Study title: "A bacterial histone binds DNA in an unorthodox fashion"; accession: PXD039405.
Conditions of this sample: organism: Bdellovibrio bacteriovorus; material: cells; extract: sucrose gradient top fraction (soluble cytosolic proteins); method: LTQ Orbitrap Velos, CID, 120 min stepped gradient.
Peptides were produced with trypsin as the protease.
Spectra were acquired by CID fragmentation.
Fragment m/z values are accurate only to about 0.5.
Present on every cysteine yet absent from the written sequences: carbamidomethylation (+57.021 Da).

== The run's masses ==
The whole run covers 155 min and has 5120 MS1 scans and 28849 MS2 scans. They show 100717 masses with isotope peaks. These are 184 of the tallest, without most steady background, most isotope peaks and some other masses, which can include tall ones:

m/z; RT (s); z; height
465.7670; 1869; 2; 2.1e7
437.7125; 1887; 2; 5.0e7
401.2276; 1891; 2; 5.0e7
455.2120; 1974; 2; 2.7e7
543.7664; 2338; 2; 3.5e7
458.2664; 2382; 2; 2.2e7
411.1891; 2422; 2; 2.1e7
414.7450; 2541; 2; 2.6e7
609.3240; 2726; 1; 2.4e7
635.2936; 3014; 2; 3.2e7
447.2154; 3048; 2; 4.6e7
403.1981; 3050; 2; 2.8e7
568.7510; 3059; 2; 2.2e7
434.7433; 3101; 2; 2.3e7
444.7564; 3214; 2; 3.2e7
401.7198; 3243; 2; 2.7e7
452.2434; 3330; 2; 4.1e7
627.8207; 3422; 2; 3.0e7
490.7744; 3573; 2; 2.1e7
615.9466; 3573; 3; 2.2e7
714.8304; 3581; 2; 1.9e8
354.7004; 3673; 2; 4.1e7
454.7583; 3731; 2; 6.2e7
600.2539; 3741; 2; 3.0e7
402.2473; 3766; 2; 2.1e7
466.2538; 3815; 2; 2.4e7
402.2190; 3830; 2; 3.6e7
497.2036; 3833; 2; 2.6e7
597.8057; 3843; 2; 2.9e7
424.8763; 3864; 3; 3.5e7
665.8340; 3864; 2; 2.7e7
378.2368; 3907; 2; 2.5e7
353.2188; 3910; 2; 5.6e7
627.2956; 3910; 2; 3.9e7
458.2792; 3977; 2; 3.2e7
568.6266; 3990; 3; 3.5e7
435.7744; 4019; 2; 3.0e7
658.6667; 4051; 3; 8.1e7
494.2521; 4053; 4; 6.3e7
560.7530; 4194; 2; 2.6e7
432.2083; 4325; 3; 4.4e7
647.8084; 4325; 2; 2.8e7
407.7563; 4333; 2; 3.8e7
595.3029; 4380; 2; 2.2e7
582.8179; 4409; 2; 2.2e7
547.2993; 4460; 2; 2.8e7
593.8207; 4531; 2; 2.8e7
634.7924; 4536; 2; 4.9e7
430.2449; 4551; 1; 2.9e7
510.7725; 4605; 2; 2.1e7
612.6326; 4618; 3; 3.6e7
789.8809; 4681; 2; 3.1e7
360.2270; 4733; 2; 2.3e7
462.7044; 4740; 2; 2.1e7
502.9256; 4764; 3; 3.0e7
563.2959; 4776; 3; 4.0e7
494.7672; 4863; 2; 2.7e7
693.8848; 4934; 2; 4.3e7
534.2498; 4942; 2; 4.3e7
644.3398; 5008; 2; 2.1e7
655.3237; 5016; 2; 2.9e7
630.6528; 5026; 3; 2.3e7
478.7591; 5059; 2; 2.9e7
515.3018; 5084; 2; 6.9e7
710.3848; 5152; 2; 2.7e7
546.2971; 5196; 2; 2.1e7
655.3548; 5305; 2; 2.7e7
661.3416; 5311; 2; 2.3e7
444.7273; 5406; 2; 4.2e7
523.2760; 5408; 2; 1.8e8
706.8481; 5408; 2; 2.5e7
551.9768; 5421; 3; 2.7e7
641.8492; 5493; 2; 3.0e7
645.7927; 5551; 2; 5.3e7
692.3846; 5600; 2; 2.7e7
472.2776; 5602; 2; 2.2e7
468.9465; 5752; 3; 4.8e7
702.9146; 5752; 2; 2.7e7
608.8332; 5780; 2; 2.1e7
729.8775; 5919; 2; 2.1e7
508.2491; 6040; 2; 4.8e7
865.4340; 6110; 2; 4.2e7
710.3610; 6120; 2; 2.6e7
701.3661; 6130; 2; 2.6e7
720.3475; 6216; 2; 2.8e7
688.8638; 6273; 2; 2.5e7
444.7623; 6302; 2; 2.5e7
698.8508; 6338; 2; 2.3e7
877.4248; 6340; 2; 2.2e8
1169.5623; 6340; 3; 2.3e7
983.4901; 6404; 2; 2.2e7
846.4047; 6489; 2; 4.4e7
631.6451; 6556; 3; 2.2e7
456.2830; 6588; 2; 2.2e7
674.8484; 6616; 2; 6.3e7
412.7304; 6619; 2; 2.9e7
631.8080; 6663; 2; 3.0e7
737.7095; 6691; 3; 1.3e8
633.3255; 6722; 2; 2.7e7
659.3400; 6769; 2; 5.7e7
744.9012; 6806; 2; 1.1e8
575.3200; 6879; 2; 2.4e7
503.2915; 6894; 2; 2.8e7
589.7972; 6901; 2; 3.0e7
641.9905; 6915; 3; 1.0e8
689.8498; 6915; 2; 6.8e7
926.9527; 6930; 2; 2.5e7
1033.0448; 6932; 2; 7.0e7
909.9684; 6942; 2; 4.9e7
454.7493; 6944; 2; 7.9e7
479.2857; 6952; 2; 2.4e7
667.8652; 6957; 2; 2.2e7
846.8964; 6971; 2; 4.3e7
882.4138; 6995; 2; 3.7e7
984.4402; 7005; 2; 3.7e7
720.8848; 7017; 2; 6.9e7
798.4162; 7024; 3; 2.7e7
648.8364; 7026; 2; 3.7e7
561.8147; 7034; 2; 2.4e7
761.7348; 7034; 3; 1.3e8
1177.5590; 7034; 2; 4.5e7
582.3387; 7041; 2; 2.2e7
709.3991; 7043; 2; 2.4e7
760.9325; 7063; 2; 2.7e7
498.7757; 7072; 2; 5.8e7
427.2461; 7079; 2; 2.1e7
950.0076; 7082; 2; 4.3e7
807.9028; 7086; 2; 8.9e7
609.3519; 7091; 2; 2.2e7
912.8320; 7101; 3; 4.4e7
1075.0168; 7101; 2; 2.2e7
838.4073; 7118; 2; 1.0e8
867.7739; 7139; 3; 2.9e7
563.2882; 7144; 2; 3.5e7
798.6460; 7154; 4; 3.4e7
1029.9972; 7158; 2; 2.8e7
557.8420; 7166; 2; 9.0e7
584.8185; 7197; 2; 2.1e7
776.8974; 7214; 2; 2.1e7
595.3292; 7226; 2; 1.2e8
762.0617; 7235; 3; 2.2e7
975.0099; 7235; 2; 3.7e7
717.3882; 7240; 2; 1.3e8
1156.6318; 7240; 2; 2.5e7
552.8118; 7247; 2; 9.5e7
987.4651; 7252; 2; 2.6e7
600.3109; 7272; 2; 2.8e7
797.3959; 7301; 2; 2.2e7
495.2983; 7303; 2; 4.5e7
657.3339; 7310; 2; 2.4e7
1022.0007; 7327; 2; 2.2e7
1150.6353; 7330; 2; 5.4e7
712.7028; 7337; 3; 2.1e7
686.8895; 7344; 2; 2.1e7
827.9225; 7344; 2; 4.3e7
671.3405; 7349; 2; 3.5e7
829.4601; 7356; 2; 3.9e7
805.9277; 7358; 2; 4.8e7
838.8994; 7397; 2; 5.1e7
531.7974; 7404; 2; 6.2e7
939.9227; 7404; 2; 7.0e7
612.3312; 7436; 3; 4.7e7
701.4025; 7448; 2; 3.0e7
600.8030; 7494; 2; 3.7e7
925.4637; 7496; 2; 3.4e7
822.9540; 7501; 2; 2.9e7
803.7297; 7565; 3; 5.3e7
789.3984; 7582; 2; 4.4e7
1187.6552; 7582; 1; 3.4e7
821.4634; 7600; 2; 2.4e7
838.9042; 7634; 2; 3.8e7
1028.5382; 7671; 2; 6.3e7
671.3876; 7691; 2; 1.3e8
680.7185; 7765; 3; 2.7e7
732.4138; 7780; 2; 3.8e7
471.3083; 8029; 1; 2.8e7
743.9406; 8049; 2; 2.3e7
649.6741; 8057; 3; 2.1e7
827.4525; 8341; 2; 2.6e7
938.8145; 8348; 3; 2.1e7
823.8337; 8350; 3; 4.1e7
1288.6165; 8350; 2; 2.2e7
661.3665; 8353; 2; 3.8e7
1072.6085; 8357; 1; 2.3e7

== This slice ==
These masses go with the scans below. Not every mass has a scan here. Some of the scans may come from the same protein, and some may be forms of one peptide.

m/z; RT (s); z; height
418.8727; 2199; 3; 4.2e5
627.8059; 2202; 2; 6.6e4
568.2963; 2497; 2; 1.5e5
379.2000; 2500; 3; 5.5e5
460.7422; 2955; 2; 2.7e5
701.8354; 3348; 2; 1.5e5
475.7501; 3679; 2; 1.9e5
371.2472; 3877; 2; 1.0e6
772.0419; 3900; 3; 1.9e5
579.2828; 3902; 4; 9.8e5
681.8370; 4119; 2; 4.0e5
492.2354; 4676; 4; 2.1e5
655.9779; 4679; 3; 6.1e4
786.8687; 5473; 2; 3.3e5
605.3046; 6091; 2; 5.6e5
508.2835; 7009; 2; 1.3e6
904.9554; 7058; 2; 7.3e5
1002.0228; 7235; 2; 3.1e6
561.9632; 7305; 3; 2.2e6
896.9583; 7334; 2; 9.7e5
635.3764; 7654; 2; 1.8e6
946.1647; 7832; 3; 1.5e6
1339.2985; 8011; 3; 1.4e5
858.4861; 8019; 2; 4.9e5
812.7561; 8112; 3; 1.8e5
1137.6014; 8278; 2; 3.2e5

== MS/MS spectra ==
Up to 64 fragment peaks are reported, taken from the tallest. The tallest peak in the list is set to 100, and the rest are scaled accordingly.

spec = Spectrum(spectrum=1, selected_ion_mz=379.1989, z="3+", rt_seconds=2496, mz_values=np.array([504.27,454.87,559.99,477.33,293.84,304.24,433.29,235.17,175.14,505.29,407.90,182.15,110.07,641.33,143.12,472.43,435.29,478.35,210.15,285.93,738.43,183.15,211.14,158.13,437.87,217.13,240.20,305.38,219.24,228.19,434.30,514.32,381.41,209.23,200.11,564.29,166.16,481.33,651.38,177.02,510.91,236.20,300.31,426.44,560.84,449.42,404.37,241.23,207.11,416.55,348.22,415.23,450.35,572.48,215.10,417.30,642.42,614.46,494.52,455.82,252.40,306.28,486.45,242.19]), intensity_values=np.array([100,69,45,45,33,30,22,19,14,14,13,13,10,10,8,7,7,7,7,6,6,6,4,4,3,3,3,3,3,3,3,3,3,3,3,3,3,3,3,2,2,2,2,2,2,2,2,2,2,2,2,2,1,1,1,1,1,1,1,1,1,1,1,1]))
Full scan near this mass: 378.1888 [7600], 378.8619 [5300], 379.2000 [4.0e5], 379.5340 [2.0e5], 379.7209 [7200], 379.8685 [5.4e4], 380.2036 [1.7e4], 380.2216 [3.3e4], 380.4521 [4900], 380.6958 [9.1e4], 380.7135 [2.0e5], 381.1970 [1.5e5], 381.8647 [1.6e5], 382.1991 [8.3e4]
Labelled peaks: {"y1+": 175.14, "y2+": 304.24, "y3+": 433.29, "y3++": 217.13, "y4+": 504.27, "y5+": 641.33, "y6+": 738.43, "y7++": 426.44, "y8++": 454.87, "b2+": 228.19, "b3++": 143.12, "b9++": 481.33, "y1-NH3+": 158.13, "b2-H2O+": 210.15, "b5-H2O+": 477.33, "b8-H2O++": 407.90, "immonium H": 110.07, "y3+ iso1": 434.30, "y4+ iso1": 505.29, "y5+ iso1": 642.42}
Peptide: QVGIPHAEER
ID confidence: firm
Next best: nothing close
Protein: ABC-type dipeptide transport system, ATPase component (dppD, Q6MNM5)

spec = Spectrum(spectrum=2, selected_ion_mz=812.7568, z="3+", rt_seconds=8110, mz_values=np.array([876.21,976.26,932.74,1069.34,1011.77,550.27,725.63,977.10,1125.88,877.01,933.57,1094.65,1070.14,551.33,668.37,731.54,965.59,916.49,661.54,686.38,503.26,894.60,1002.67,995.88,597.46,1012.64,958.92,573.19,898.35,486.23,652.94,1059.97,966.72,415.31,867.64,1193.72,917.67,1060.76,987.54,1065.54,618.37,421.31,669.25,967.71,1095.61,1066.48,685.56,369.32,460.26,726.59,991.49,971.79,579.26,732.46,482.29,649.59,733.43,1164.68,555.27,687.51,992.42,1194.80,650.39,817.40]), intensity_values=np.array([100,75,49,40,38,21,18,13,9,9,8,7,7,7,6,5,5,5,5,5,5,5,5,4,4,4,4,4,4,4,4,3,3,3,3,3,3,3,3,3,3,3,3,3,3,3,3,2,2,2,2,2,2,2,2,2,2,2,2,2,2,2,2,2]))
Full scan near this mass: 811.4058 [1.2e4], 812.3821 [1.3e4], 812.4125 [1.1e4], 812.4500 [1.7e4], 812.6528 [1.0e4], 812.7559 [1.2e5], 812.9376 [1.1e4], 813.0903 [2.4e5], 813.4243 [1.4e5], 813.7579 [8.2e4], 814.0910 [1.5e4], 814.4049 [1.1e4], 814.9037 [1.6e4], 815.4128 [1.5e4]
Labelled peaks: {"y5+": 618.37, "y6+": 731.54, "y7+": 894.60, "y8+": 965.59, "y9+": 1094.65, "y10+": 1193.72, "y11++": 661.54, "y12++": 725.63, "y15++": 876.21, "y16++": 932.74, "y17++": 976.26, "y18++": 1011.77, "y19++": 1069.34, "y20++": 1125.88, "b4+": 415.31, "b5+": 486.23, "b7+": 686.38, "b8+": 817.40, "b9+": 916.49, "b10+": 987.54, "b7-H2O+": 668.37, "b7-H2O+ iso1": 669.25, "b7+ iso1": 687.51, "y6+ iso1": 732.46, "b9+ iso1": 917.67, "y8+ iso1": 966.72, "y9+ iso1": 1095.61, "y10+ iso1": 1194.80}
Peptide: ADLDASLMVAQQVEAYLDTVRK
ID confidence: firm
Next best: nothing close
Protein: MCP methyl chemotaxis protein (mcp, Q6MKA4)

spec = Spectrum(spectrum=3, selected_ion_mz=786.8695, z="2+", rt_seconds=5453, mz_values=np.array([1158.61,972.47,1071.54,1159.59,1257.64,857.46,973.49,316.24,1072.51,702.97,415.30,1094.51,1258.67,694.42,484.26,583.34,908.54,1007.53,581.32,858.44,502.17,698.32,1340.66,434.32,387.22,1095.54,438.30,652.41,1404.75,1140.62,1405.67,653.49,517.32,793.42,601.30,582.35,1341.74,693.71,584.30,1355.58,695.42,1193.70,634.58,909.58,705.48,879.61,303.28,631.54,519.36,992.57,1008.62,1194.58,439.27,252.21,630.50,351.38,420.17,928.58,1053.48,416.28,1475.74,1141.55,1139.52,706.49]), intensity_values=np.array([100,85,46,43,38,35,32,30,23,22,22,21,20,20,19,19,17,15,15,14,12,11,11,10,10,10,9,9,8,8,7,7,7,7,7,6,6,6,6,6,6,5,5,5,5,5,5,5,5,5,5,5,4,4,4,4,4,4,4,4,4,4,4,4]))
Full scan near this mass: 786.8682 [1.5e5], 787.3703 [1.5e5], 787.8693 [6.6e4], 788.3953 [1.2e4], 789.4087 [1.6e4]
Labelled peaks: nothing assigned
Peptide: unassigned

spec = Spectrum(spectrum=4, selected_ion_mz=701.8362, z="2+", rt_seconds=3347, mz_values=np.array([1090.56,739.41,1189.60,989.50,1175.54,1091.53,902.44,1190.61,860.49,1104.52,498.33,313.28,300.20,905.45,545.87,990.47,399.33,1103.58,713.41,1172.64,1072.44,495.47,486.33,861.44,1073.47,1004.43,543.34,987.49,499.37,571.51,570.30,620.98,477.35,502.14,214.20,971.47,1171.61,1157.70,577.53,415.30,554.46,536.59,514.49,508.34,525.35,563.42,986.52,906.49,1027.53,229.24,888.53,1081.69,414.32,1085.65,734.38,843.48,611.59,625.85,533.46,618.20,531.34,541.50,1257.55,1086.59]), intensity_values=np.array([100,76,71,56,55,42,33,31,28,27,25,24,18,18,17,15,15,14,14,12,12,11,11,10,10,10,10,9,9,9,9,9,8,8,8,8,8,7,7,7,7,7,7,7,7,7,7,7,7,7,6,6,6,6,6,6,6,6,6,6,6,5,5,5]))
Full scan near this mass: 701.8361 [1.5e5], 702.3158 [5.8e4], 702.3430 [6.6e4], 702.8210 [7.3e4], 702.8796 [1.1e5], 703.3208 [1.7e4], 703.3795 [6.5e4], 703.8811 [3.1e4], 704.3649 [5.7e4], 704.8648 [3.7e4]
Labelled peaks: {"y3+": 300.20, "y4+": 399.33, "y5+": 498.33, "y7+": 713.41, "y8+": 860.49, "y9+": 989.50, "y9++": 495.47, "y10+": 1090.56, "y10++": 545.87, "y11+": 1189.60, "b2+": 214.20, "b3+": 313.28, "b4+": 414.32, "b5+": 543.34, "b8+": 905.45, "b9+": 1004.43, "b10+": 1103.58, "b11++": 620.98, "y8-NH3+": 843.48, "y9-H2O+": 971.47, "y9-H2O++": 486.33, "y10-H2O+": 1072.44, "y11-H2O+": 1171.61, "y11-NH3+": 1172.64, "b5-H2O+": 525.35, "b8-NH3+": 888.53, "b9-H2O+": 986.52, "b9-NH3+": 987.49, "b10-H2O+": 1085.65, "y5+ iso1": 499.37, "y8+ iso1": 861.44, "b8+ iso1": 906.49, "y9+ iso1": 990.47, "y10-H2O+ iso1": 1073.47, "y10+ iso1": 1091.53, "y11+ iso1": 1190.61}
Peptide: NVVTEM[Oxidation]NTVVHGS
ID confidence: firm
Next best: nothing close
Protein: MCP methyl chemotaxis protein (mcp, Q6MKA4)

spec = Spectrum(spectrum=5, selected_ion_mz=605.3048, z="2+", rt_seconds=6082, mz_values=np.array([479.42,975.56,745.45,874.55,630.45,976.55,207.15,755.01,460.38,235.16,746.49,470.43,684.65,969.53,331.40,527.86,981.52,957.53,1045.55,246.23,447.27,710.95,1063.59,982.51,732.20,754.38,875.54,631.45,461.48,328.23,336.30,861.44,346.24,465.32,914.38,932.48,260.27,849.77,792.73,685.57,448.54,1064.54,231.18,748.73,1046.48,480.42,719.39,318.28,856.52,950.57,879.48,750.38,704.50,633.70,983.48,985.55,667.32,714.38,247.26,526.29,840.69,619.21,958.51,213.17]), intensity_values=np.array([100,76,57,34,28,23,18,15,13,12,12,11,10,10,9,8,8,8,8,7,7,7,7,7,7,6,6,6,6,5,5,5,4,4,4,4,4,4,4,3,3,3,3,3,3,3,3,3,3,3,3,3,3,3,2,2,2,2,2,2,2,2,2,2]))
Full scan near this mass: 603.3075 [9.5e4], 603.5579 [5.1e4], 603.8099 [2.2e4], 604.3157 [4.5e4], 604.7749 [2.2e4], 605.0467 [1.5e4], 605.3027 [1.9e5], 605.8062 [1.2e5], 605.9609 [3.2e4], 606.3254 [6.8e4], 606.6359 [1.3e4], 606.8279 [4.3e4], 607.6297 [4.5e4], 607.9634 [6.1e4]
Labelled peaks: {"y2+": 260.27, "y3+": 331.40, "y4+": 460.38, "y6+": 630.45, "y7+": 745.45, "y8+": 874.55, "y9+": 975.56, "b2+": 235.16, "b3+": 336.30, "b4+": 465.32, "b7+": 750.38, "b8+": 879.48, "b9+": 950.57, "b10+": 1063.59, "y8-H2O+": 856.52, "y9-H2O+": 957.53, "y9-H2O++": 479.42, "b3-H2O+": 318.28, "b4-H2O+": 447.27, "b8-H2O+": 861.44, "b9-H2O+": 932.48, "b10-H2O+": 1045.55, "a2+": 207.15, "y6+ iso1": 631.45, "y7+ iso1": 746.49, "y8+ iso1": 875.54, "y9+ iso1": 976.55, "b10-H2O+ iso1": 1046.48, "b10+ iso1": 1064.54}
Peptide: SFTEDGLEALK
ID confidence: firm
Next best: nothing close
Protein: Transcriptional regulator (dctD, Q6MJ90)

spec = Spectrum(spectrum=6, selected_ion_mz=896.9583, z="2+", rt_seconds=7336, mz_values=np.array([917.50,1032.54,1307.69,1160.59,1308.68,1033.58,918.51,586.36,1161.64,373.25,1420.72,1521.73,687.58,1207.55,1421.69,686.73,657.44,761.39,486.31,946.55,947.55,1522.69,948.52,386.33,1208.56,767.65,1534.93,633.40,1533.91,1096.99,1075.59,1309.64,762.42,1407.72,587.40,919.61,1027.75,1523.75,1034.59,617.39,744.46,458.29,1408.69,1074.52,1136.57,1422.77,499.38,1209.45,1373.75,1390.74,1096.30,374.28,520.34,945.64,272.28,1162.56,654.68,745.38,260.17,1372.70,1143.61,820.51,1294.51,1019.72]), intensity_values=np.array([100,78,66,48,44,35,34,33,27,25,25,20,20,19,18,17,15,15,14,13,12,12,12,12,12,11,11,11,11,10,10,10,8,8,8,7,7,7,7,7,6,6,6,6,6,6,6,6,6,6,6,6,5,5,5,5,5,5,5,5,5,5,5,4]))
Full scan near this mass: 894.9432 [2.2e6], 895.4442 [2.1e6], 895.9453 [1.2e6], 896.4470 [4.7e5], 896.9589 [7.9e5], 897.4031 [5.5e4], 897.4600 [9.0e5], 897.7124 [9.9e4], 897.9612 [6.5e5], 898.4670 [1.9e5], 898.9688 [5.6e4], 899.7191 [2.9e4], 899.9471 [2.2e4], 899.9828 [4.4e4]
Labelled peaks: {"y2+": 272.28, "y3+": 386.33, "y4+": 499.38, "y5+": 586.36, "y6+": 657.44, "y7+": 820.51, "y8+": 917.50, "y9+": 1032.54, "y10+": 1160.59, "y11+": 1307.69, "y12+": 1420.72, "y13+": 1533.91, "y13++": 767.65, "b2+": 260.17, "b3+": 373.25, "b4+": 486.31, "b5+": 633.40, "b6+": 761.39, "b9+": 1136.57, "b10+": 1207.55, "b11+": 1294.51, "b12+": 1407.72, "b13+": 1521.73, "y10-NH3+": 1143.61, "b6-NH3+": 744.46, "b12-NH3+": 1390.74, "a4+": 458.29, "b3+ iso1": 374.28, "y5+ iso1": 587.40, "b6+ iso1": 762.42, "y8+ iso1": 918.51, "y9+ iso1": 1033.58, "y10+ iso1": 1161.64, "b10+ iso1": 1208.56, "y11+ iso1": 1308.68, "b12+ iso1": 1408.69, "y12+ iso1": 1421.69, "b13+ iso1": 1522.69, "y13+ iso1": 1534.93}
Peptide: MQIIFQDPYASLNPR
ID confidence: firm
Next best: nothing close
Protein: ABC-type dipeptide transport system, ATPase component (dppD, Q6MNM5)

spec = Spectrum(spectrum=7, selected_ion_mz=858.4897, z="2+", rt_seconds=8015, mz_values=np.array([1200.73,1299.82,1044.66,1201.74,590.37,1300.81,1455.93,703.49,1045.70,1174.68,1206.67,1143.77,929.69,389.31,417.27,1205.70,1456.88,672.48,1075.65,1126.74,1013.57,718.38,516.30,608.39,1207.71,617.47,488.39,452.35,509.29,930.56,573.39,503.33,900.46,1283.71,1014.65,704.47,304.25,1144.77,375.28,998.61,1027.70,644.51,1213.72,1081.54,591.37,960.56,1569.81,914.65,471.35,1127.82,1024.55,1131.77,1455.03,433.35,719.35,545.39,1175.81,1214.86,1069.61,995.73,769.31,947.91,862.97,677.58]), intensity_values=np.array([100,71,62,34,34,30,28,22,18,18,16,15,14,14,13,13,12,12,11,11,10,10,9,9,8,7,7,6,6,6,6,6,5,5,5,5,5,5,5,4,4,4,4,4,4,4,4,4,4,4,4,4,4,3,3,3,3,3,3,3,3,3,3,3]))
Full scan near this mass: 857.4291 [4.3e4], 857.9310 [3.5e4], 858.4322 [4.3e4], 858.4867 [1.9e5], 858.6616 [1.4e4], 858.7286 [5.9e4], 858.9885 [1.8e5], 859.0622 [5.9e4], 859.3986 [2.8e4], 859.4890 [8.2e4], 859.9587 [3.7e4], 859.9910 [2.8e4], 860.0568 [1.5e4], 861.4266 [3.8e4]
Labelled peaks: {"y3+": 375.28, "y4+": 503.33, "y5+": 590.37, "y6+": 703.49, "y8+": 929.69, "y9+": 1044.66, "y10+": 1143.77, "y11+": 1200.73, "y12+": 1299.82, "y14+": 1455.93, "b4+": 417.27, "b5+": 516.30, "b7+": 672.48, "b9+": 900.46, "b10+": 1013.57, "b11+": 1126.74, "b12+": 1213.72, "b14+": 1455.03, "b15+": 1569.81, "y9-NH3+": 1027.70, "b10-H2O+": 995.73, "a4+": 389.31, "a5+": 488.39, "a6+": 545.39, "a7+": 644.51, "y5+ iso1": 591.37, "y6+ iso1": 704.47, "y8+ iso1": 930.56, "b10+ iso1": 1014.65, "y9+ iso1": 1045.70, "b11+ iso1": 1127.82, "y10+ iso1": 1144.77, "y11+ iso1": 1201.74, "b12+ iso1": 1214.86, "y12+ iso1": 1300.81, "y14+ iso1": 1456.88}
Peptide: LM[Oxidation]GVVGVDLLLSQLDK
ID confidence: firm
Next best: nothing close
Protein: MCP methyl chemotaxis protein (mcp, Q6MKA4)

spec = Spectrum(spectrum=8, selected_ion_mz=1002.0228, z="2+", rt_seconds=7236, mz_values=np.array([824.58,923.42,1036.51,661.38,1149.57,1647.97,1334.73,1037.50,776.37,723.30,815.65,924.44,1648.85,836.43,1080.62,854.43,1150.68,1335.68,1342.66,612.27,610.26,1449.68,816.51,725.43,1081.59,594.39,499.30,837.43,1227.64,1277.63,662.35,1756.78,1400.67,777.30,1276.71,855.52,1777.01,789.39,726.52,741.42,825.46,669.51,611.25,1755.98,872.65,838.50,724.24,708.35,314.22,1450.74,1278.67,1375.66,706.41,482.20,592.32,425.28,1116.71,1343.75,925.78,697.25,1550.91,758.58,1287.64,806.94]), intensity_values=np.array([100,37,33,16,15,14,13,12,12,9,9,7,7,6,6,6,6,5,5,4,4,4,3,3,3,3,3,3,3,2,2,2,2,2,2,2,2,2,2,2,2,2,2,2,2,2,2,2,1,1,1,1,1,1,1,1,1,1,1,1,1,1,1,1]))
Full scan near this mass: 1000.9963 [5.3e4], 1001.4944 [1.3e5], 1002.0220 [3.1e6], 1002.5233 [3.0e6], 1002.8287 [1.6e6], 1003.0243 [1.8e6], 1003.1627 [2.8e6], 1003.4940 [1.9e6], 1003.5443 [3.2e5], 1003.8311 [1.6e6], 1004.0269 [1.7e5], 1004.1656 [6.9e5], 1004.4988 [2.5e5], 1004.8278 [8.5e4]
Labelled peaks: {"y6+": 661.38, "y7+": 776.37, "y8+": 923.42, "y9+": 1036.51, "y10+": 1149.57, "y11+": 1277.63, "y12+": 1334.73, "y13+": 1449.68, "y13++": 725.43, "y15+": 1647.97, "y15++": 824.58, "b8+": 854.43, "b10+": 1080.62, "b11+": 1227.64, "b12+": 1342.66, "y15-H2O++": 815.65, "b7-H2O+": 708.35, "b8-H2O+": 836.43, "y6+ iso1": 662.35, "y7+ iso1": 777.30, "b8+ iso1": 855.52, "y8+ iso1": 924.44, "y9+ iso1": 1037.50, "b10+ iso1": 1081.59, "y10+ iso1": 1150.68, "y11+ iso1": 1278.67, "y12+ iso1": 1335.68, "b12+ iso1": 1343.75, "y13+ iso1": 1450.74, "y15+ iso1": 1648.85}
Peptide: LIEPTDGQIIFDGQDITK
ID confidence: firm
Next best: nothing close
Protein: ABC-type dipeptide transport system, ATPase component (dppD, Q6MNM5)

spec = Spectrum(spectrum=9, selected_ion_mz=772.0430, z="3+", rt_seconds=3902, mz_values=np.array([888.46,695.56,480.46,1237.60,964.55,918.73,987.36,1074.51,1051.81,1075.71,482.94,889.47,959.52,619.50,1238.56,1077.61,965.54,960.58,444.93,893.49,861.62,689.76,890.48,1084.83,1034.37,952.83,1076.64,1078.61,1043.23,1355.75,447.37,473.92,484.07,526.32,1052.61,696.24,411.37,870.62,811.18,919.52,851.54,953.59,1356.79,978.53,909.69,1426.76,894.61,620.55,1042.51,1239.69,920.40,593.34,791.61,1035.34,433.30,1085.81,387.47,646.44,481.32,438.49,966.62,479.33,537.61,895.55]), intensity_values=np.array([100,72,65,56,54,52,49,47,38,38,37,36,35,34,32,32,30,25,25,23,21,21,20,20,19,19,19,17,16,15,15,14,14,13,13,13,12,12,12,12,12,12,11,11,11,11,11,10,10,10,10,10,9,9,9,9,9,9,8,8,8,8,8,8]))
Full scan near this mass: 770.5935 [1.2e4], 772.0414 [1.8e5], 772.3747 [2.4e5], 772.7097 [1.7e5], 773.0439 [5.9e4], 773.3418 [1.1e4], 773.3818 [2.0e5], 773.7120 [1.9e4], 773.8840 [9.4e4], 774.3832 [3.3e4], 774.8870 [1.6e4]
Labelled peaks: {"y3+": 411.37, "y4+": 526.32, "y7+": 888.46, "y8+": 959.52, "y8++": 480.46, "y9+": 1074.51, "y9++": 537.61, "y10+": 1237.60, "y10++": 619.50, "y14++": 811.18, "y15++": 861.62, "y16++": 918.73, "y17++": 987.36, "y18++": 1051.81, "b4+": 479.33, "b5+": 593.34, "b8+": 893.49, "b8++": 447.37, "b9+": 964.55, "b9++": 482.94, "b10+": 1077.61, "b12+": 1355.75, "b13+": 1426.76, "b17++": 952.83, "b19++": 1084.83, "y18-H2O++": 1042.51, "y7++ or y11-H2O+++": 444.93, "y7+ iso1": 889.47, "b8+ iso1": 894.61, "y8+ iso1": 960.58, "b9+ iso1": 965.54, "y9+ iso1": 1075.71, "b10+ iso1": 1078.61, "y10+ iso1": 1238.56, "b12+ iso1": 1356.79}
Peptide: IVEHNTAQAIYDAPQHDYTK
ID confidence: firm
Next best: nothing close
Protein: ABC-type dipeptide transport system, ATPase component (dppD, Q6MNM5)

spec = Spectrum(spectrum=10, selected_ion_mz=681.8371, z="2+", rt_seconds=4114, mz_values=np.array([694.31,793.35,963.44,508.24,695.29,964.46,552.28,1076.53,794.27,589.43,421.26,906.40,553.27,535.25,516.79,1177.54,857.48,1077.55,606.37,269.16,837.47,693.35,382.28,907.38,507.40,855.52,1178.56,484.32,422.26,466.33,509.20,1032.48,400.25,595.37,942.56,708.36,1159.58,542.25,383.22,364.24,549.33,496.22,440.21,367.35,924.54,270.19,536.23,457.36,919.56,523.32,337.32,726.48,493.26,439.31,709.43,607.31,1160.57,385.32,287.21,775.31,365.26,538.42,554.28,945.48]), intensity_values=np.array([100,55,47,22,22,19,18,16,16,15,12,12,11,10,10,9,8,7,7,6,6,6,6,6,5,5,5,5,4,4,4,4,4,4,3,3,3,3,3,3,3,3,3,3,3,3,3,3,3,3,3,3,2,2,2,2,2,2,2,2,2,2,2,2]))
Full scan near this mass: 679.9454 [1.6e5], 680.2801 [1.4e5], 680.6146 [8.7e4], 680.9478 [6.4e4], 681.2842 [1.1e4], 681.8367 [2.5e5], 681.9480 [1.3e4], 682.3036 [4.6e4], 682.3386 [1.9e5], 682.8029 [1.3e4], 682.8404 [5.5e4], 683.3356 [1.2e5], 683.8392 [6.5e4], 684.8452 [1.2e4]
Labelled peaks: {"y3+": 364.24, "y4+": 421.26, "y5+": 508.24, "y7+": 694.31, "y8+": 793.35, "y9+": 906.40, "y10+": 963.44, "y11+": 1076.53, "y12+": 1177.54, "y12++": 589.43, "b3+": 287.21, "b4+": 400.25, "b5+": 457.36, "b8+": 726.48, "b9+": 855.52, "b10+": 942.56, "y8-H2O+": 775.31, "y10-H2O+": 945.48, "b3-H2O+": 269.16, "b4-H2O+": 382.28, "b5-H2O+": 439.31, "b5-NH3+": 440.21, "b6-H2O+": 552.28, "b8-H2O+": 708.36, "b9-H2O+": 837.47, "b10-H2O+": 924.54, "a6+": 542.25, "y4+ iso1": 422.26, "y5+ iso1": 509.20, "y7+ iso1": 695.29, "y8+ iso1": 794.27, "y9+ iso1": 907.38, "y10+ iso1": 964.46, "y11+ iso1": 1077.55, "y12+ iso1": 1178.56}
Peptide: GQTLGLVGESGCGK
ID confidence: fair
Next best: GQTLGIVGESGCGK (speculative)
The I/L forms fit the peaks equally well.
Protein: ABC-type dipeptide transport system, ATPase component (dppD, Q6MNM5)

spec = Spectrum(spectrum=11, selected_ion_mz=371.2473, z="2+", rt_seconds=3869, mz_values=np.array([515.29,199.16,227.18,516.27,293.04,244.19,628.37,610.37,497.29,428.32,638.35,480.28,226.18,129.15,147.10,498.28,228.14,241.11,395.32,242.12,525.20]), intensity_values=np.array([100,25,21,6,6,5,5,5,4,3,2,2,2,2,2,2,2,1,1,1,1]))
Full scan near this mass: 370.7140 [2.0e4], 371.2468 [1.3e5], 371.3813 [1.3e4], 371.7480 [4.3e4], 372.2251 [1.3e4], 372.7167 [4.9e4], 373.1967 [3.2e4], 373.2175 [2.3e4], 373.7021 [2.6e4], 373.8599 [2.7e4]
Labelled peaks: {"y1+": 147.10, "y2+": 244.19, "y4+": 428.32, "y5+": 515.29, "y6+": 628.37, "b2+": 227.18, "y5-H2O+": 497.29, "y6-H2O+": 610.37, "b5-H2O+": 480.28, "a2+": 199.16, "y5+ iso1": 516.27}
Peptide: LLSAIPK
ID confidence: firm
Next best: nothing close
Protein: ABC-type dipeptide transport system, ATPase component (dppD, Q6MNM5)

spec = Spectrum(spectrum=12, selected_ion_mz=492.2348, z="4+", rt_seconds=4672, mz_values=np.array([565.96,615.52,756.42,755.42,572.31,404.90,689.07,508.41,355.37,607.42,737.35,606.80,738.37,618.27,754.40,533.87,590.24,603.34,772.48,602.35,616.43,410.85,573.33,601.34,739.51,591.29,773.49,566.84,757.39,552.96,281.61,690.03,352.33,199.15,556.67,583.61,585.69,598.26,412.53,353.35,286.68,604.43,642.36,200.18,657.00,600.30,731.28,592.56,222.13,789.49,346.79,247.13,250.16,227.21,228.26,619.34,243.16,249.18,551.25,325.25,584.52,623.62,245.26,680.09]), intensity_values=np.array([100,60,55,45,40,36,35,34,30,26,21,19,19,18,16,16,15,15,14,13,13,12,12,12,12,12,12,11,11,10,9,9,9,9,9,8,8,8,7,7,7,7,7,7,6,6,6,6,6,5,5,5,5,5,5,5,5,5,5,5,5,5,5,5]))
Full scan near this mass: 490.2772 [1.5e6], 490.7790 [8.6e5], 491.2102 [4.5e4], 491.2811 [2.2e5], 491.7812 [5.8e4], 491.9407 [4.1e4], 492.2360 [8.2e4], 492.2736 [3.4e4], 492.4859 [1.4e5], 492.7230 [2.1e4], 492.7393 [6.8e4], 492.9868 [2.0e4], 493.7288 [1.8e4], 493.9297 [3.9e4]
Labelled peaks: {"y7+": 731.28, "y9++": 508.41, "y10++": 565.96, "y11++": 615.52, "y11+++": 410.85, "y12++": 689.07, "b5+": 590.24, "b6+": 737.35, "y6-H2O+": 600.30, "b5-H2O+": 572.31, "y6+ or b10++": 618.27, "b5-H2O+ iso1": 573.33}
Peptide: FYHAAFVDM[Oxidation]HLEPGSTK
ID confidence: firm
Next best: nothing close
Protein: Transcriptional regulator (dctD, Q6MJ90)

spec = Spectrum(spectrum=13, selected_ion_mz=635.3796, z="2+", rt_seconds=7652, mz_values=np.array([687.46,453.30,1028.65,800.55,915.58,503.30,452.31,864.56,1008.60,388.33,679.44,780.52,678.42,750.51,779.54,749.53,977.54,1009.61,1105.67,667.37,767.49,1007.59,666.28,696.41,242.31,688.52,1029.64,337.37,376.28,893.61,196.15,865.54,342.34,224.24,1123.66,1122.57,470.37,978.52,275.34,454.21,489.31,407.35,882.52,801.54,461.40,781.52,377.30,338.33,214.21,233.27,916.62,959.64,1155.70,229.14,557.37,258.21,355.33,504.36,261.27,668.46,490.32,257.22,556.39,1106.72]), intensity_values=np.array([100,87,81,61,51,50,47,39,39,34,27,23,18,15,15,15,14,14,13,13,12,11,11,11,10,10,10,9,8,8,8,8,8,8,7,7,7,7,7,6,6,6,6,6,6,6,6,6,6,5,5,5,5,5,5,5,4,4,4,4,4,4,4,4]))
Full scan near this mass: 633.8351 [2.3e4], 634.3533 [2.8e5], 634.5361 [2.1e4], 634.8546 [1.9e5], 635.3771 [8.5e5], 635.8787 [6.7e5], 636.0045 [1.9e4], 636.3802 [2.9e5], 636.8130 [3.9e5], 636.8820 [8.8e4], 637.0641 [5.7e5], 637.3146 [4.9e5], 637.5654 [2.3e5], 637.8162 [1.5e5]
Labelled peaks: {"y2+": 275.34, "y3+": 388.33, "y4+": 503.30, "y6+": 687.46, "y7+": 800.55, "y8+": 915.58, "y9+": 1028.65, "b2+": 242.31, "b3+": 355.33, "b4+": 470.37, "b6+": 696.41, "b7+": 767.49, "b8+": 882.52, "b10+": 1123.66, "y2-H2O+": 257.22, "y2-NH3+": 258.21, "y5-H2O+": 556.39, "y5-NH3+": 557.37, "b2-H2O+": 224.24, "b3-H2O+": 337.37, "b4-H2O+": 452.31, "b4-NH3+": 453.30, "b6-H2O+": 678.42, "b6-NH3+": 679.44, "b7-H2O+": 749.53, "b7-NH3+": 750.51, "b8-H2O+": 864.56, "b9-H2O+": 977.54, "b10-H2O+": 1105.67, "a2+": 214.21, "b4-NH3+ iso1": 454.21, "y4+ iso1": 504.36, "y6+ iso1": 688.52, "y7+ iso1": 801.54, "y8+ iso1": 916.62, "y9+ iso1": 1029.64}
Peptide: QILDLLADIQK
ID confidence: firm
Next best: nothing close
Protein: ABC-type dipeptide transport system, ATPase component (dppD, Q6MNM5)

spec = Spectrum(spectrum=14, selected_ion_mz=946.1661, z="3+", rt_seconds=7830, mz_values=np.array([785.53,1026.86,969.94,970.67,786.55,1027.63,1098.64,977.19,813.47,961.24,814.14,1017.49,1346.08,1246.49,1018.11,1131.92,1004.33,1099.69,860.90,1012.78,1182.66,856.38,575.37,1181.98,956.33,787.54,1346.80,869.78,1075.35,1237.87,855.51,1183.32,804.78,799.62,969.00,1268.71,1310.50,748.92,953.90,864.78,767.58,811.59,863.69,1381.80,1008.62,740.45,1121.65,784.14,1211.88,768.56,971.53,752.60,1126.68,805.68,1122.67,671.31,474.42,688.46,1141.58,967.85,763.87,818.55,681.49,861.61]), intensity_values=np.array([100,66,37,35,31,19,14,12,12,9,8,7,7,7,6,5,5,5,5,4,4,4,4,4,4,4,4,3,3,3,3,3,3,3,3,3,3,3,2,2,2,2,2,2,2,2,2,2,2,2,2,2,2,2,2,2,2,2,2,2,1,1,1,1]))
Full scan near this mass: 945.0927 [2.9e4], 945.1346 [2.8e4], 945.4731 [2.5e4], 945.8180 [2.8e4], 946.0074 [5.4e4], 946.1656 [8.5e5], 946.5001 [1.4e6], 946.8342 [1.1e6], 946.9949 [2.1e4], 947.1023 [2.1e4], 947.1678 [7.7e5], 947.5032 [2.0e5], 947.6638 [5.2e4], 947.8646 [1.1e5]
Labelled peaks: {"y5+": 575.37, "y7+": 785.53, "y10+": 1098.64, "b13+": 1268.71, "b14+": 1381.80, "b15++": 748.92, "b16++": 813.47, "b19++": 969.94, "b20++": 1026.86, "b21++": 1075.35, "b22++": 1131.92, "b24++": 1246.49, "b25++": 1310.50, "y7-H2O+": 767.58, "b19-H2O++": 961.24, "y7+ iso1": 786.55, "y10+ iso1": 1099.69}
Peptide: VGLTEAAHGGDLFLDEIEALPLTQQAK
ID confidence: firm
Next best: nothing close
Protein: Transcriptional regulator (dctD, Q6MJ90)

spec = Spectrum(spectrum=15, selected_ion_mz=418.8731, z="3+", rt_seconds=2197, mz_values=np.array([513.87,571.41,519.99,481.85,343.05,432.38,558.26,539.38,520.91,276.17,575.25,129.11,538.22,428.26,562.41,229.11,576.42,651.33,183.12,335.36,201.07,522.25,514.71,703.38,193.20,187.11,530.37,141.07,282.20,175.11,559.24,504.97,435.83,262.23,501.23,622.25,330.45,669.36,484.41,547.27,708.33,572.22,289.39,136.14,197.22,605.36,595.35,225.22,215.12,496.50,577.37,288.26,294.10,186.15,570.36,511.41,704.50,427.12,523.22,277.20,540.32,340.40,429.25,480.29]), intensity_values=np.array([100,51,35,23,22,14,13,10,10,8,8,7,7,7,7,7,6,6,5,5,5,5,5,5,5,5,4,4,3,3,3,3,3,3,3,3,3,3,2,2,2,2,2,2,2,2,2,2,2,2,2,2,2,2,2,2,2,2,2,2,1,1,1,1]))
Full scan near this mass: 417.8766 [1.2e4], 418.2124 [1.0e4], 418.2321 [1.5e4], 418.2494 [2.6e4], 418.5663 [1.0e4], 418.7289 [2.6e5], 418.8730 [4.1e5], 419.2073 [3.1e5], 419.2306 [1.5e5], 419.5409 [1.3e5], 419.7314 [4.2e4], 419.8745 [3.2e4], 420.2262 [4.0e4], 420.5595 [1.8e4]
Labelled peaks: {"y1+": 175.11, "y4+": 522.25, "y5+": 669.36, "y5++": 335.36, "y7++": 432.38, "y8++": 513.87, "y8+++": 343.05, "y9++": 571.41, "b2+": 229.11, "b7++": 435.83, "a5+": 558.26, "immonium Y": 136.14, "y4+ iso1": 523.22}
Peptide: LDYGHM[Oxidation]HPIR
ID confidence: firm
Next best: nothing close
Protein: ABC-type dipeptide transport system, ATPase component (dppD, Q6MNM5)

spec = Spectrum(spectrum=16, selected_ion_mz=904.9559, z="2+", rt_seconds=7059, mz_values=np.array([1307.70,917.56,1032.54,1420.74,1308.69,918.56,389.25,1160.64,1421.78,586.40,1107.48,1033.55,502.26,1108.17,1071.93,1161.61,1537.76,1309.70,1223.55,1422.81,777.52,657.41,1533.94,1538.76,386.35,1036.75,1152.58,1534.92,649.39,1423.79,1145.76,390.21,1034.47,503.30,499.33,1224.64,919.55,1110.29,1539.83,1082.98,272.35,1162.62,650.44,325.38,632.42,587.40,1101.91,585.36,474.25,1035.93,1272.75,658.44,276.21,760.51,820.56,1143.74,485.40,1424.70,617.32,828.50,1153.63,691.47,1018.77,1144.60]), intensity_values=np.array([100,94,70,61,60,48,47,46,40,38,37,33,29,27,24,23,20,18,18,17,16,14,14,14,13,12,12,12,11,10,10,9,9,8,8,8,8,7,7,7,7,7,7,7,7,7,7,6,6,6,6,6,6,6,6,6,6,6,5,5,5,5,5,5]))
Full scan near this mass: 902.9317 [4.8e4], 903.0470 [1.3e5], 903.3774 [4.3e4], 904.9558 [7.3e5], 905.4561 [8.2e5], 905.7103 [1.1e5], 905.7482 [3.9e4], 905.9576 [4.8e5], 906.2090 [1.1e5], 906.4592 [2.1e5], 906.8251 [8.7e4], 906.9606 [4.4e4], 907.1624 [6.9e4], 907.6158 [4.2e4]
Against scan 6, the neutral mass is about 16.00 Da heavier. Recurring here: scan 6's y6+, y7+, y8+, y9+, y10+, y11+, y12+ and y13+. Moved by the same mass: that scan's b2+ to 276.21, b3+ to 389.25, b4+ to 502.26, b5+ to 649.39, b6+ to 777.52.
Labelled peaks: {"y2+": 272.35, "y3+": 386.35, "y4+": 499.33, "y5+": 586.40, "y6+": 657.41, "y7+": 820.56, "y8+": 917.56, "y9+": 1032.54, "y10+": 1160.64, "y11+": 1307.70, "y12+": 1420.74, "y13+": 1533.94, "b2+": 276.21, "b3+": 389.25, "b4+": 502.26, "b5+": 649.39, "b6+": 777.52, "b9+": 1152.58, "b10+": 1223.55, "b12+": 1423.79, "b13+": 1537.76, "y10-NH3+": 1143.74, "b4-NH3+": 485.40, "b5-NH3+": 632.42, "b6-NH3+": 760.51, "a4+": 474.25, "b3+ iso1": 390.21, "b4+ iso1": 503.30, "y5+ iso1": 587.40, "y6+ iso1": 658.44, "y8+ iso1": 918.56, "y9+ iso1": 1033.55, "y10-NH3+ iso1": 1144.60, "b9+ iso1": 1153.63, "y10+ iso1": 1161.61, "b10+ iso1": 1224.64, "y11+ iso1": 1308.69, "y12+ iso1": 1421.78, "b12+ iso1": 1424.70, "y13+ iso1": 1534.92, "b13+ iso1": 1538.76}
Peptide: M[Oxidation]QIIFQDPYASLNPR
ID confidence: firm
Next best: nothing close
Protein: ABC-type dipeptide transport system, ATPase component (dppD, Q6MNM5)

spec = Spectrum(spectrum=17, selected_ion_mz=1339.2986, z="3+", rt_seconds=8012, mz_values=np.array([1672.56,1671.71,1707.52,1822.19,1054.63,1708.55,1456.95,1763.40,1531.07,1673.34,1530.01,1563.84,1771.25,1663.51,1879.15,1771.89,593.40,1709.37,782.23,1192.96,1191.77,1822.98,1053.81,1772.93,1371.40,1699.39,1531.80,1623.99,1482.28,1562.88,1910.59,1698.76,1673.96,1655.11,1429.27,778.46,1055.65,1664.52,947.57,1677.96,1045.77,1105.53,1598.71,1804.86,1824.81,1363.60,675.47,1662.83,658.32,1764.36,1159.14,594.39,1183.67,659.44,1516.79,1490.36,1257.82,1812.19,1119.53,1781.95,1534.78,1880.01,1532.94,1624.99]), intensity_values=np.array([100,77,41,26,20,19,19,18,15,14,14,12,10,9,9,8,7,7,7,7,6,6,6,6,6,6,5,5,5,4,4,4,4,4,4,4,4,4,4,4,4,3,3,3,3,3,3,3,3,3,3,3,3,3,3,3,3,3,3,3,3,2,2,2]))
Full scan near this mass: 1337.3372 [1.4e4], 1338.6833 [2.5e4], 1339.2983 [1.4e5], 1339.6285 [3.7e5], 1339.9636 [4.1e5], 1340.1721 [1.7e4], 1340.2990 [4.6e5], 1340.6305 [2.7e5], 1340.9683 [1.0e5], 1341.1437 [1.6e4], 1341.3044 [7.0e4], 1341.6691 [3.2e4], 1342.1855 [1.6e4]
Labelled peaks: {"y5+": 593.40, "y7+": 778.46, "y9+": 1054.63, "y10+": 1191.77, "y14+": 1562.88, "y15+": 1677.96, "y16+": 1824.81, "y24++": 1371.40, "y27++": 1530.01, "y30++": 1671.71, "y32++": 1771.25, "b6+": 675.47, "b10+": 1105.53, "b6-NH3+": 658.32, "y5+ iso1": 594.39, "y9+ iso1": 1055.65}
Peptide: NM[Oxidation]LTQAPSVFGLWATFEPNAFDGQDAHYLGQPGYEK
ID confidence: good
Next best: nothing close
Protein: MCP methyl chemotaxis protein (mcp, Q6MKA4)

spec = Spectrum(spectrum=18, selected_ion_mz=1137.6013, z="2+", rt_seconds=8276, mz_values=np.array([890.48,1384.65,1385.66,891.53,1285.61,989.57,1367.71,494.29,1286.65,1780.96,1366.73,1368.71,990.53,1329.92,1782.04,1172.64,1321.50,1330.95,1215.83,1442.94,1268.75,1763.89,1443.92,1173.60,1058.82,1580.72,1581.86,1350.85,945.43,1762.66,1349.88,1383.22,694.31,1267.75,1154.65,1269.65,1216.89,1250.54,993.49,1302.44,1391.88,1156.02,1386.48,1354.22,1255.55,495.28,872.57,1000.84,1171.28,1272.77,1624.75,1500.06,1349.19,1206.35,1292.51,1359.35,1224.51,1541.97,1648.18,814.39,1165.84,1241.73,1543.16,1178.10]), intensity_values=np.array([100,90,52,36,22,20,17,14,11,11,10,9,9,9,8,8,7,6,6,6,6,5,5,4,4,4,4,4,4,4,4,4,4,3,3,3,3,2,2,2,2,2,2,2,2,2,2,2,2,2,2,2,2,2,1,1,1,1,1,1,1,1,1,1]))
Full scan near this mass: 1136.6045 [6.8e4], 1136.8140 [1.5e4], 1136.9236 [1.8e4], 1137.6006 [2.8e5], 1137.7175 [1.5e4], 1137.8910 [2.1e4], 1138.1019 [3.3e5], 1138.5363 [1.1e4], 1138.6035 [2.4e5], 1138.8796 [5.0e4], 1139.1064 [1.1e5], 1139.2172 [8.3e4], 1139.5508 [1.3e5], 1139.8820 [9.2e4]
Labelled peaks: {"y4+": 494.29, "y6+": 694.31, "y8+": 890.48, "y9+": 989.57, "y11+": 1215.83, "y12+": 1329.92, "y13+": 1442.94, "b9+": 945.43, "b11+": 1172.64, "b12+": 1285.61, "b13+": 1384.65, "b15+": 1580.72, "b17+": 1780.96, "b8-H2O+": 814.39, "b11-H2O+": 1154.65, "b12-H2O+": 1267.75, "b12-NH3+": 1268.75, "b13-H2O+": 1366.73, "b13-NH3+": 1367.71, "b17-NH3+": 1763.89, "y4+ iso1": 495.28, "y8+ iso1": 891.53, "y9+ iso1": 990.53, "b11+ iso1": 1173.60, "y11+ iso1": 1216.89, "b12-NH3+ iso1": 1269.65, "b12+ iso1": 1286.65, "y12+ iso1": 1330.95, "b13-NH3+ iso1": 1368.71, "b13+ iso1": 1385.66, "y13+ iso1": 1443.92, "b15+ iso1": 1581.86}
Peptide: DSQSGEEVLNLLVPVSIPYSK
ID confidence: good
Next best: nothing close
Protein: MCP methyl chemotaxis protein (mcp, Q6MKA4)

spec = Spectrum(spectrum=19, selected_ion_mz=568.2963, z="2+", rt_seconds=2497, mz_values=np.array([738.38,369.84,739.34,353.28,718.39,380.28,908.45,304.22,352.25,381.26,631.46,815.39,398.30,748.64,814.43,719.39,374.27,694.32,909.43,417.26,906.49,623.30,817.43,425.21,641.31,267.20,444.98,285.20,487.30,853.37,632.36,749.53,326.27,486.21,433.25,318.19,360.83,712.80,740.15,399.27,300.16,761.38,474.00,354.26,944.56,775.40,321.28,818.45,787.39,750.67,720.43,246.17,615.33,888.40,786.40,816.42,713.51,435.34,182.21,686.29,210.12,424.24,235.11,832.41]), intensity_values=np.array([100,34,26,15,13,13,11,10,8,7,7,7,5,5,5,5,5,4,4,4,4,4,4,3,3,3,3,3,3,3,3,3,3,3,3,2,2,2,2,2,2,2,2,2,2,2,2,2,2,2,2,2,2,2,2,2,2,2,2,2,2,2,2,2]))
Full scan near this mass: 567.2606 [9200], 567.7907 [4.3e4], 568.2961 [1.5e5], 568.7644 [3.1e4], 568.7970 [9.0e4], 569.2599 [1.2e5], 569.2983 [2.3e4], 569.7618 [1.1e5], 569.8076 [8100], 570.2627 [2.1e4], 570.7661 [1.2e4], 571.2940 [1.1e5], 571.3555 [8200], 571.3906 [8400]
The same neutral mass as scan 1, in a different charge state and at about the same time. The peaks in common include scan 1's y2+, y3+, y5+ and y6+.
Labelled peaks: {"y2+": 304.22, "y3+": 433.25, "y5+": 641.31, "y6+": 738.38, "y6++": 369.84, "y8+": 908.45, "b3+": 285.20, "b4+": 398.30, "b6+": 632.36, "b7++": 352.25, "b8+": 832.41, "y4-H2O+": 486.21, "y4-NH3+": 487.30, "y5-H2O+": 623.30, "b3-H2O+": 267.20, "b4-H2O+": 380.28, "b8-H2O+": 814.43, "b8-NH3+": 815.39, "y6+ iso1": 739.34, "b8-NH3+ iso1": 816.42, "y8+ iso1": 909.43}
Peptide: QVGIPHAEER
ID confidence: firm
Next best: nothing close
Protein: ABC-type dipeptide transport system, ATPase component (dppD, Q6MNM5)

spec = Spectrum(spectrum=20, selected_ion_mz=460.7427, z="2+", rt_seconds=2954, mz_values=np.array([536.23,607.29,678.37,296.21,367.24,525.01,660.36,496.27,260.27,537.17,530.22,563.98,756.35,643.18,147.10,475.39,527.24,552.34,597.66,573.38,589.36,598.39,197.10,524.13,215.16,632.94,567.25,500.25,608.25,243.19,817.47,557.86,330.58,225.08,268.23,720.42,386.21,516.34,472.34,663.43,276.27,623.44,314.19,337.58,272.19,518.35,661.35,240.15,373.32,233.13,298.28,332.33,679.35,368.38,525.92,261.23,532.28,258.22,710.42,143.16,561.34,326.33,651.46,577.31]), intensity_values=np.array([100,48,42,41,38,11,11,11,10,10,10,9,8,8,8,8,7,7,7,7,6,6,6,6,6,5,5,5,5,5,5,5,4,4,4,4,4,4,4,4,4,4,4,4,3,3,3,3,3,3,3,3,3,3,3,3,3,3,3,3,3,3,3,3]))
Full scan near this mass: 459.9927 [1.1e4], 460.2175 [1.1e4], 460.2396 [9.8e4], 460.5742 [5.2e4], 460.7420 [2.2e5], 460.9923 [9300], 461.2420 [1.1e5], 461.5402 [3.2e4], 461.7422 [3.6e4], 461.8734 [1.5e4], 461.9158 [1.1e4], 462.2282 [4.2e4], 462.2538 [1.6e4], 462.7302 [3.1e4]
Labelled peaks: {"y1+": 147.10, "y2+": 260.27, "y4+": 536.23, "y5+": 607.29, "y6+": 678.37, "b3+": 314.19, "y4-H2O+": 518.35, "y5-H2O+": 589.36, "y6-H2O+": 660.36, "b2-H2O+": 225.08, "b3-H2O+": 296.21, "b4-H2O+": 367.24, "b5-H2O+": 496.27, "b6-H2O+": 643.18, "b7-H2O+": 756.35, "a2+": 215.16, "b4-H2O+ iso1": 368.38, "y4+ iso1": 537.17, "y5+ iso1": 608.25, "y6+ iso1": 679.35}
Peptide: EIAAEM[Oxidation]LK
ID confidence: firm
Next best: nothing close
Protein: ABC-type dipeptide transport system, ATPase component (dppD, Q6MNM5)

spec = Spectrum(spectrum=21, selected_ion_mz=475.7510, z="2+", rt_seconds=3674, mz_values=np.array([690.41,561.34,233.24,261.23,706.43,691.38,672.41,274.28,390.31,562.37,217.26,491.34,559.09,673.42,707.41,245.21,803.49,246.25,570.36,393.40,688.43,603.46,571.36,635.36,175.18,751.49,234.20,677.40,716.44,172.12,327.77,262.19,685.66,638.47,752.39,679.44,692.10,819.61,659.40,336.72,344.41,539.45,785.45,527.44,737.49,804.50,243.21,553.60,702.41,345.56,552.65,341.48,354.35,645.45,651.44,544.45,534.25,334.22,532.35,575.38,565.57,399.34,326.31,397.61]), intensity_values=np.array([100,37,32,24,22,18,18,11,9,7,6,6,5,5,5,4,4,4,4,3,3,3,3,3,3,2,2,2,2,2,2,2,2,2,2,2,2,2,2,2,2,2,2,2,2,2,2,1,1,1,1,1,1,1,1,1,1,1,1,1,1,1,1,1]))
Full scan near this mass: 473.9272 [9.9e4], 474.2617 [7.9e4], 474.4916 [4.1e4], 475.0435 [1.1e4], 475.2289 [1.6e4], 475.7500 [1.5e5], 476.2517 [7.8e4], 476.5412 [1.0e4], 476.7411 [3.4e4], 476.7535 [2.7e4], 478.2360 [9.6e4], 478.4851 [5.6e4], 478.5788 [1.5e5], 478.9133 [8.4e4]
Labelled peaks: {"y1+": 175.18, "y2+": 274.28, "y5+": 561.34, "y6+": 690.41, "y7+": 803.49, "b2+": 261.23, "b3+": 390.31, "b4+": 491.34, "b6+": 677.40, "y6-H2O+": 672.41, "a2+": 233.24, "y5+ iso1": 562.37, "y6+ iso1": 691.38, "y7+ iso1": 804.50}
Peptide: FLETGEVR
ID confidence: firm
Next best: nothing close
Protein: Transcriptional regulator (dctD, Q6MJ90)

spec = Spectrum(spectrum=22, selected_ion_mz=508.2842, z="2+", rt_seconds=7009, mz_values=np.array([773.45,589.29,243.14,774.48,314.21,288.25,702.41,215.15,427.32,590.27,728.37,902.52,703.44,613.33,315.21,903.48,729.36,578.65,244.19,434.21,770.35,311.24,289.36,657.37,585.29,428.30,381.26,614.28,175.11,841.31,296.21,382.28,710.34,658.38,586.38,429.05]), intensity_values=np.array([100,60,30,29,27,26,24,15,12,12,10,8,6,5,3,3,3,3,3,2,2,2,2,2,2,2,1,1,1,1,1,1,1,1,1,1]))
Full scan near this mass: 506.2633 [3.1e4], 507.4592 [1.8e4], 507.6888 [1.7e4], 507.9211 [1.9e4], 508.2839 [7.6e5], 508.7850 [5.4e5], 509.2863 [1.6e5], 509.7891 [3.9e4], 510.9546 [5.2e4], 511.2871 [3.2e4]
Labelled peaks: {"y1+": 175.11, "y2+": 288.25, "y4+": 589.29, "y5+": 702.41, "y6+": 773.45, "y7+": 902.52, "b2+": 243.14, "b3+": 314.21, "b4+": 427.32, "b5+": 613.33, "b6+": 728.37, "b3-H2O+": 296.21, "b6-H2O+": 710.34, "a2+": 215.15, "b4+ iso1": 428.30, "y4+ iso1": 590.27, "b5+ iso1": 614.28, "y5+ iso1": 703.44, "b6+ iso1": 729.36, "y6+ iso1": 774.48, "y7+ iso1": 903.48}
Peptide: IEALWDLR
ID confidence: firm
Next best: nothing close
Protein: Transcriptional regulator (dctD, Q6MJ90)

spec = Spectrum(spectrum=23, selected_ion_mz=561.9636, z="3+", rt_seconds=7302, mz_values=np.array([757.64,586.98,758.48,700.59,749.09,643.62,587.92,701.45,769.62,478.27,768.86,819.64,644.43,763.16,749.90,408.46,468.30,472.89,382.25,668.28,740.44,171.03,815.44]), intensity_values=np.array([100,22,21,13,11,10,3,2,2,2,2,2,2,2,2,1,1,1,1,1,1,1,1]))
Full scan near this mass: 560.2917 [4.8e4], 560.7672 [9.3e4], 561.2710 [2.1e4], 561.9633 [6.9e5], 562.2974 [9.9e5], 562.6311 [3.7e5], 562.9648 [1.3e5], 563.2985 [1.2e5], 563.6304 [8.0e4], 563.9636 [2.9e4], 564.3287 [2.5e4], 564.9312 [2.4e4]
Labelled peaks: {"y4+": 468.30, "y7+": 815.44, "y10++": 586.98, "y11++": 643.62, "y12++": 700.59, "y13++": 757.64, "b7+": 740.44, "b14++": 769.62, "y13-NH3++": 749.09}
Peptide: GLNNLVEEFEAHAIK
ID confidence: firm
Next best: nothing close
Protein: Transcriptional regulator (dctD, Q6MJ90)

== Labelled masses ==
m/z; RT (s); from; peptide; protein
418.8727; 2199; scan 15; LDYGHM[Oxidation]HPIR; dppD
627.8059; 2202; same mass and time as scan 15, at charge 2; LDYGHM[Oxidation]HPIR; dppD
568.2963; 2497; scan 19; QVGIPHAEER; dppD
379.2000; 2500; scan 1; QVGIPHAEER; dppD
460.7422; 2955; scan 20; EIAAEM[Oxidation]LK; dppD
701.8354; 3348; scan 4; NVVTEM[Oxidation]NTVVHGS; mcp
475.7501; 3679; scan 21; FLETGEVR; dctD
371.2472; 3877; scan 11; LLSAIPK; dppD
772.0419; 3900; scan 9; IVEHNTAQAIYDAPQHDYTK; dppD
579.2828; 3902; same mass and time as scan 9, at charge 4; IVEHNTAQAIYDAPQHDYTK; dppD
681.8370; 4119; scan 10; GQTLGLVGESGCGK (I or L uncertain); dppD
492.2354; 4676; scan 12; FYHAAFVDM[Oxidation]HLEPGSTK; dctD
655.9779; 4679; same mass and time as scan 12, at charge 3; FYHAAFVDM[Oxidation]HLEPGSTK; dctD
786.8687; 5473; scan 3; not assigned; -
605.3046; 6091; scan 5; SFTEDGLEALK; dctD
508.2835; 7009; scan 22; IEALWDLR; dctD
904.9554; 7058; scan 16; M[Oxidation]QIIFQDPYASLNPR; dppD
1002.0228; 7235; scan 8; LIEPTDGQIIFDGQDITK; dppD
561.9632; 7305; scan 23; GLNNLVEEFEAHAIK; dctD
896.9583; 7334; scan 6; MQIIFQDPYASLNPR; dppD
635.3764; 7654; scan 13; QILDLLADIQK; dppD
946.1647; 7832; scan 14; VGLTEAAHGGDLFLDEIEALPLTQQAK; dctD
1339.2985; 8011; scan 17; NM[Oxidation]LTQAPSVFGLWATFEPNAFDGQDAHYLGQPGYEK; mcp
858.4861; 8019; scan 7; LM[Oxidation]GVVGVDLLLSQLDK; mcp
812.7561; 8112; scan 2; ADLDASLMVAQQVEAYLDTVRK; mcp
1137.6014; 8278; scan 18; DSQSGEEVLNLLVPVSIPYSK; mcp

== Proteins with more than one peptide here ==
- Scans 1, 6, 8, 9, 10, 11, 13, 15, 16, 19 and 20: 9 peptides of ABC-type dipeptide transport system, ATPase component (dppD, Q6MNM5). These scans cover residues 140-149, 194-204, 341-354, 364-391, 394-408, 433-440, 534-553 and 555-561 of its 569 residues.
- Scans 2, 4, 7, 17 and 18: 5 peptides of MCP methyl chemotaxis protein (mcp, Q6MKA4). These scans cover residues 59-80, 95-130, 199-214, 274-294 and 592-604 of its 604 residues.
- Scans 5, 12, 14, 21, 22 and 23: 6 peptides of Transcriptional regulator (dctD, Q6MJ90). These scans cover residues 46-62, 121-128, 224-250, 254-261, 335-345 and 401-415 of its 452 residues.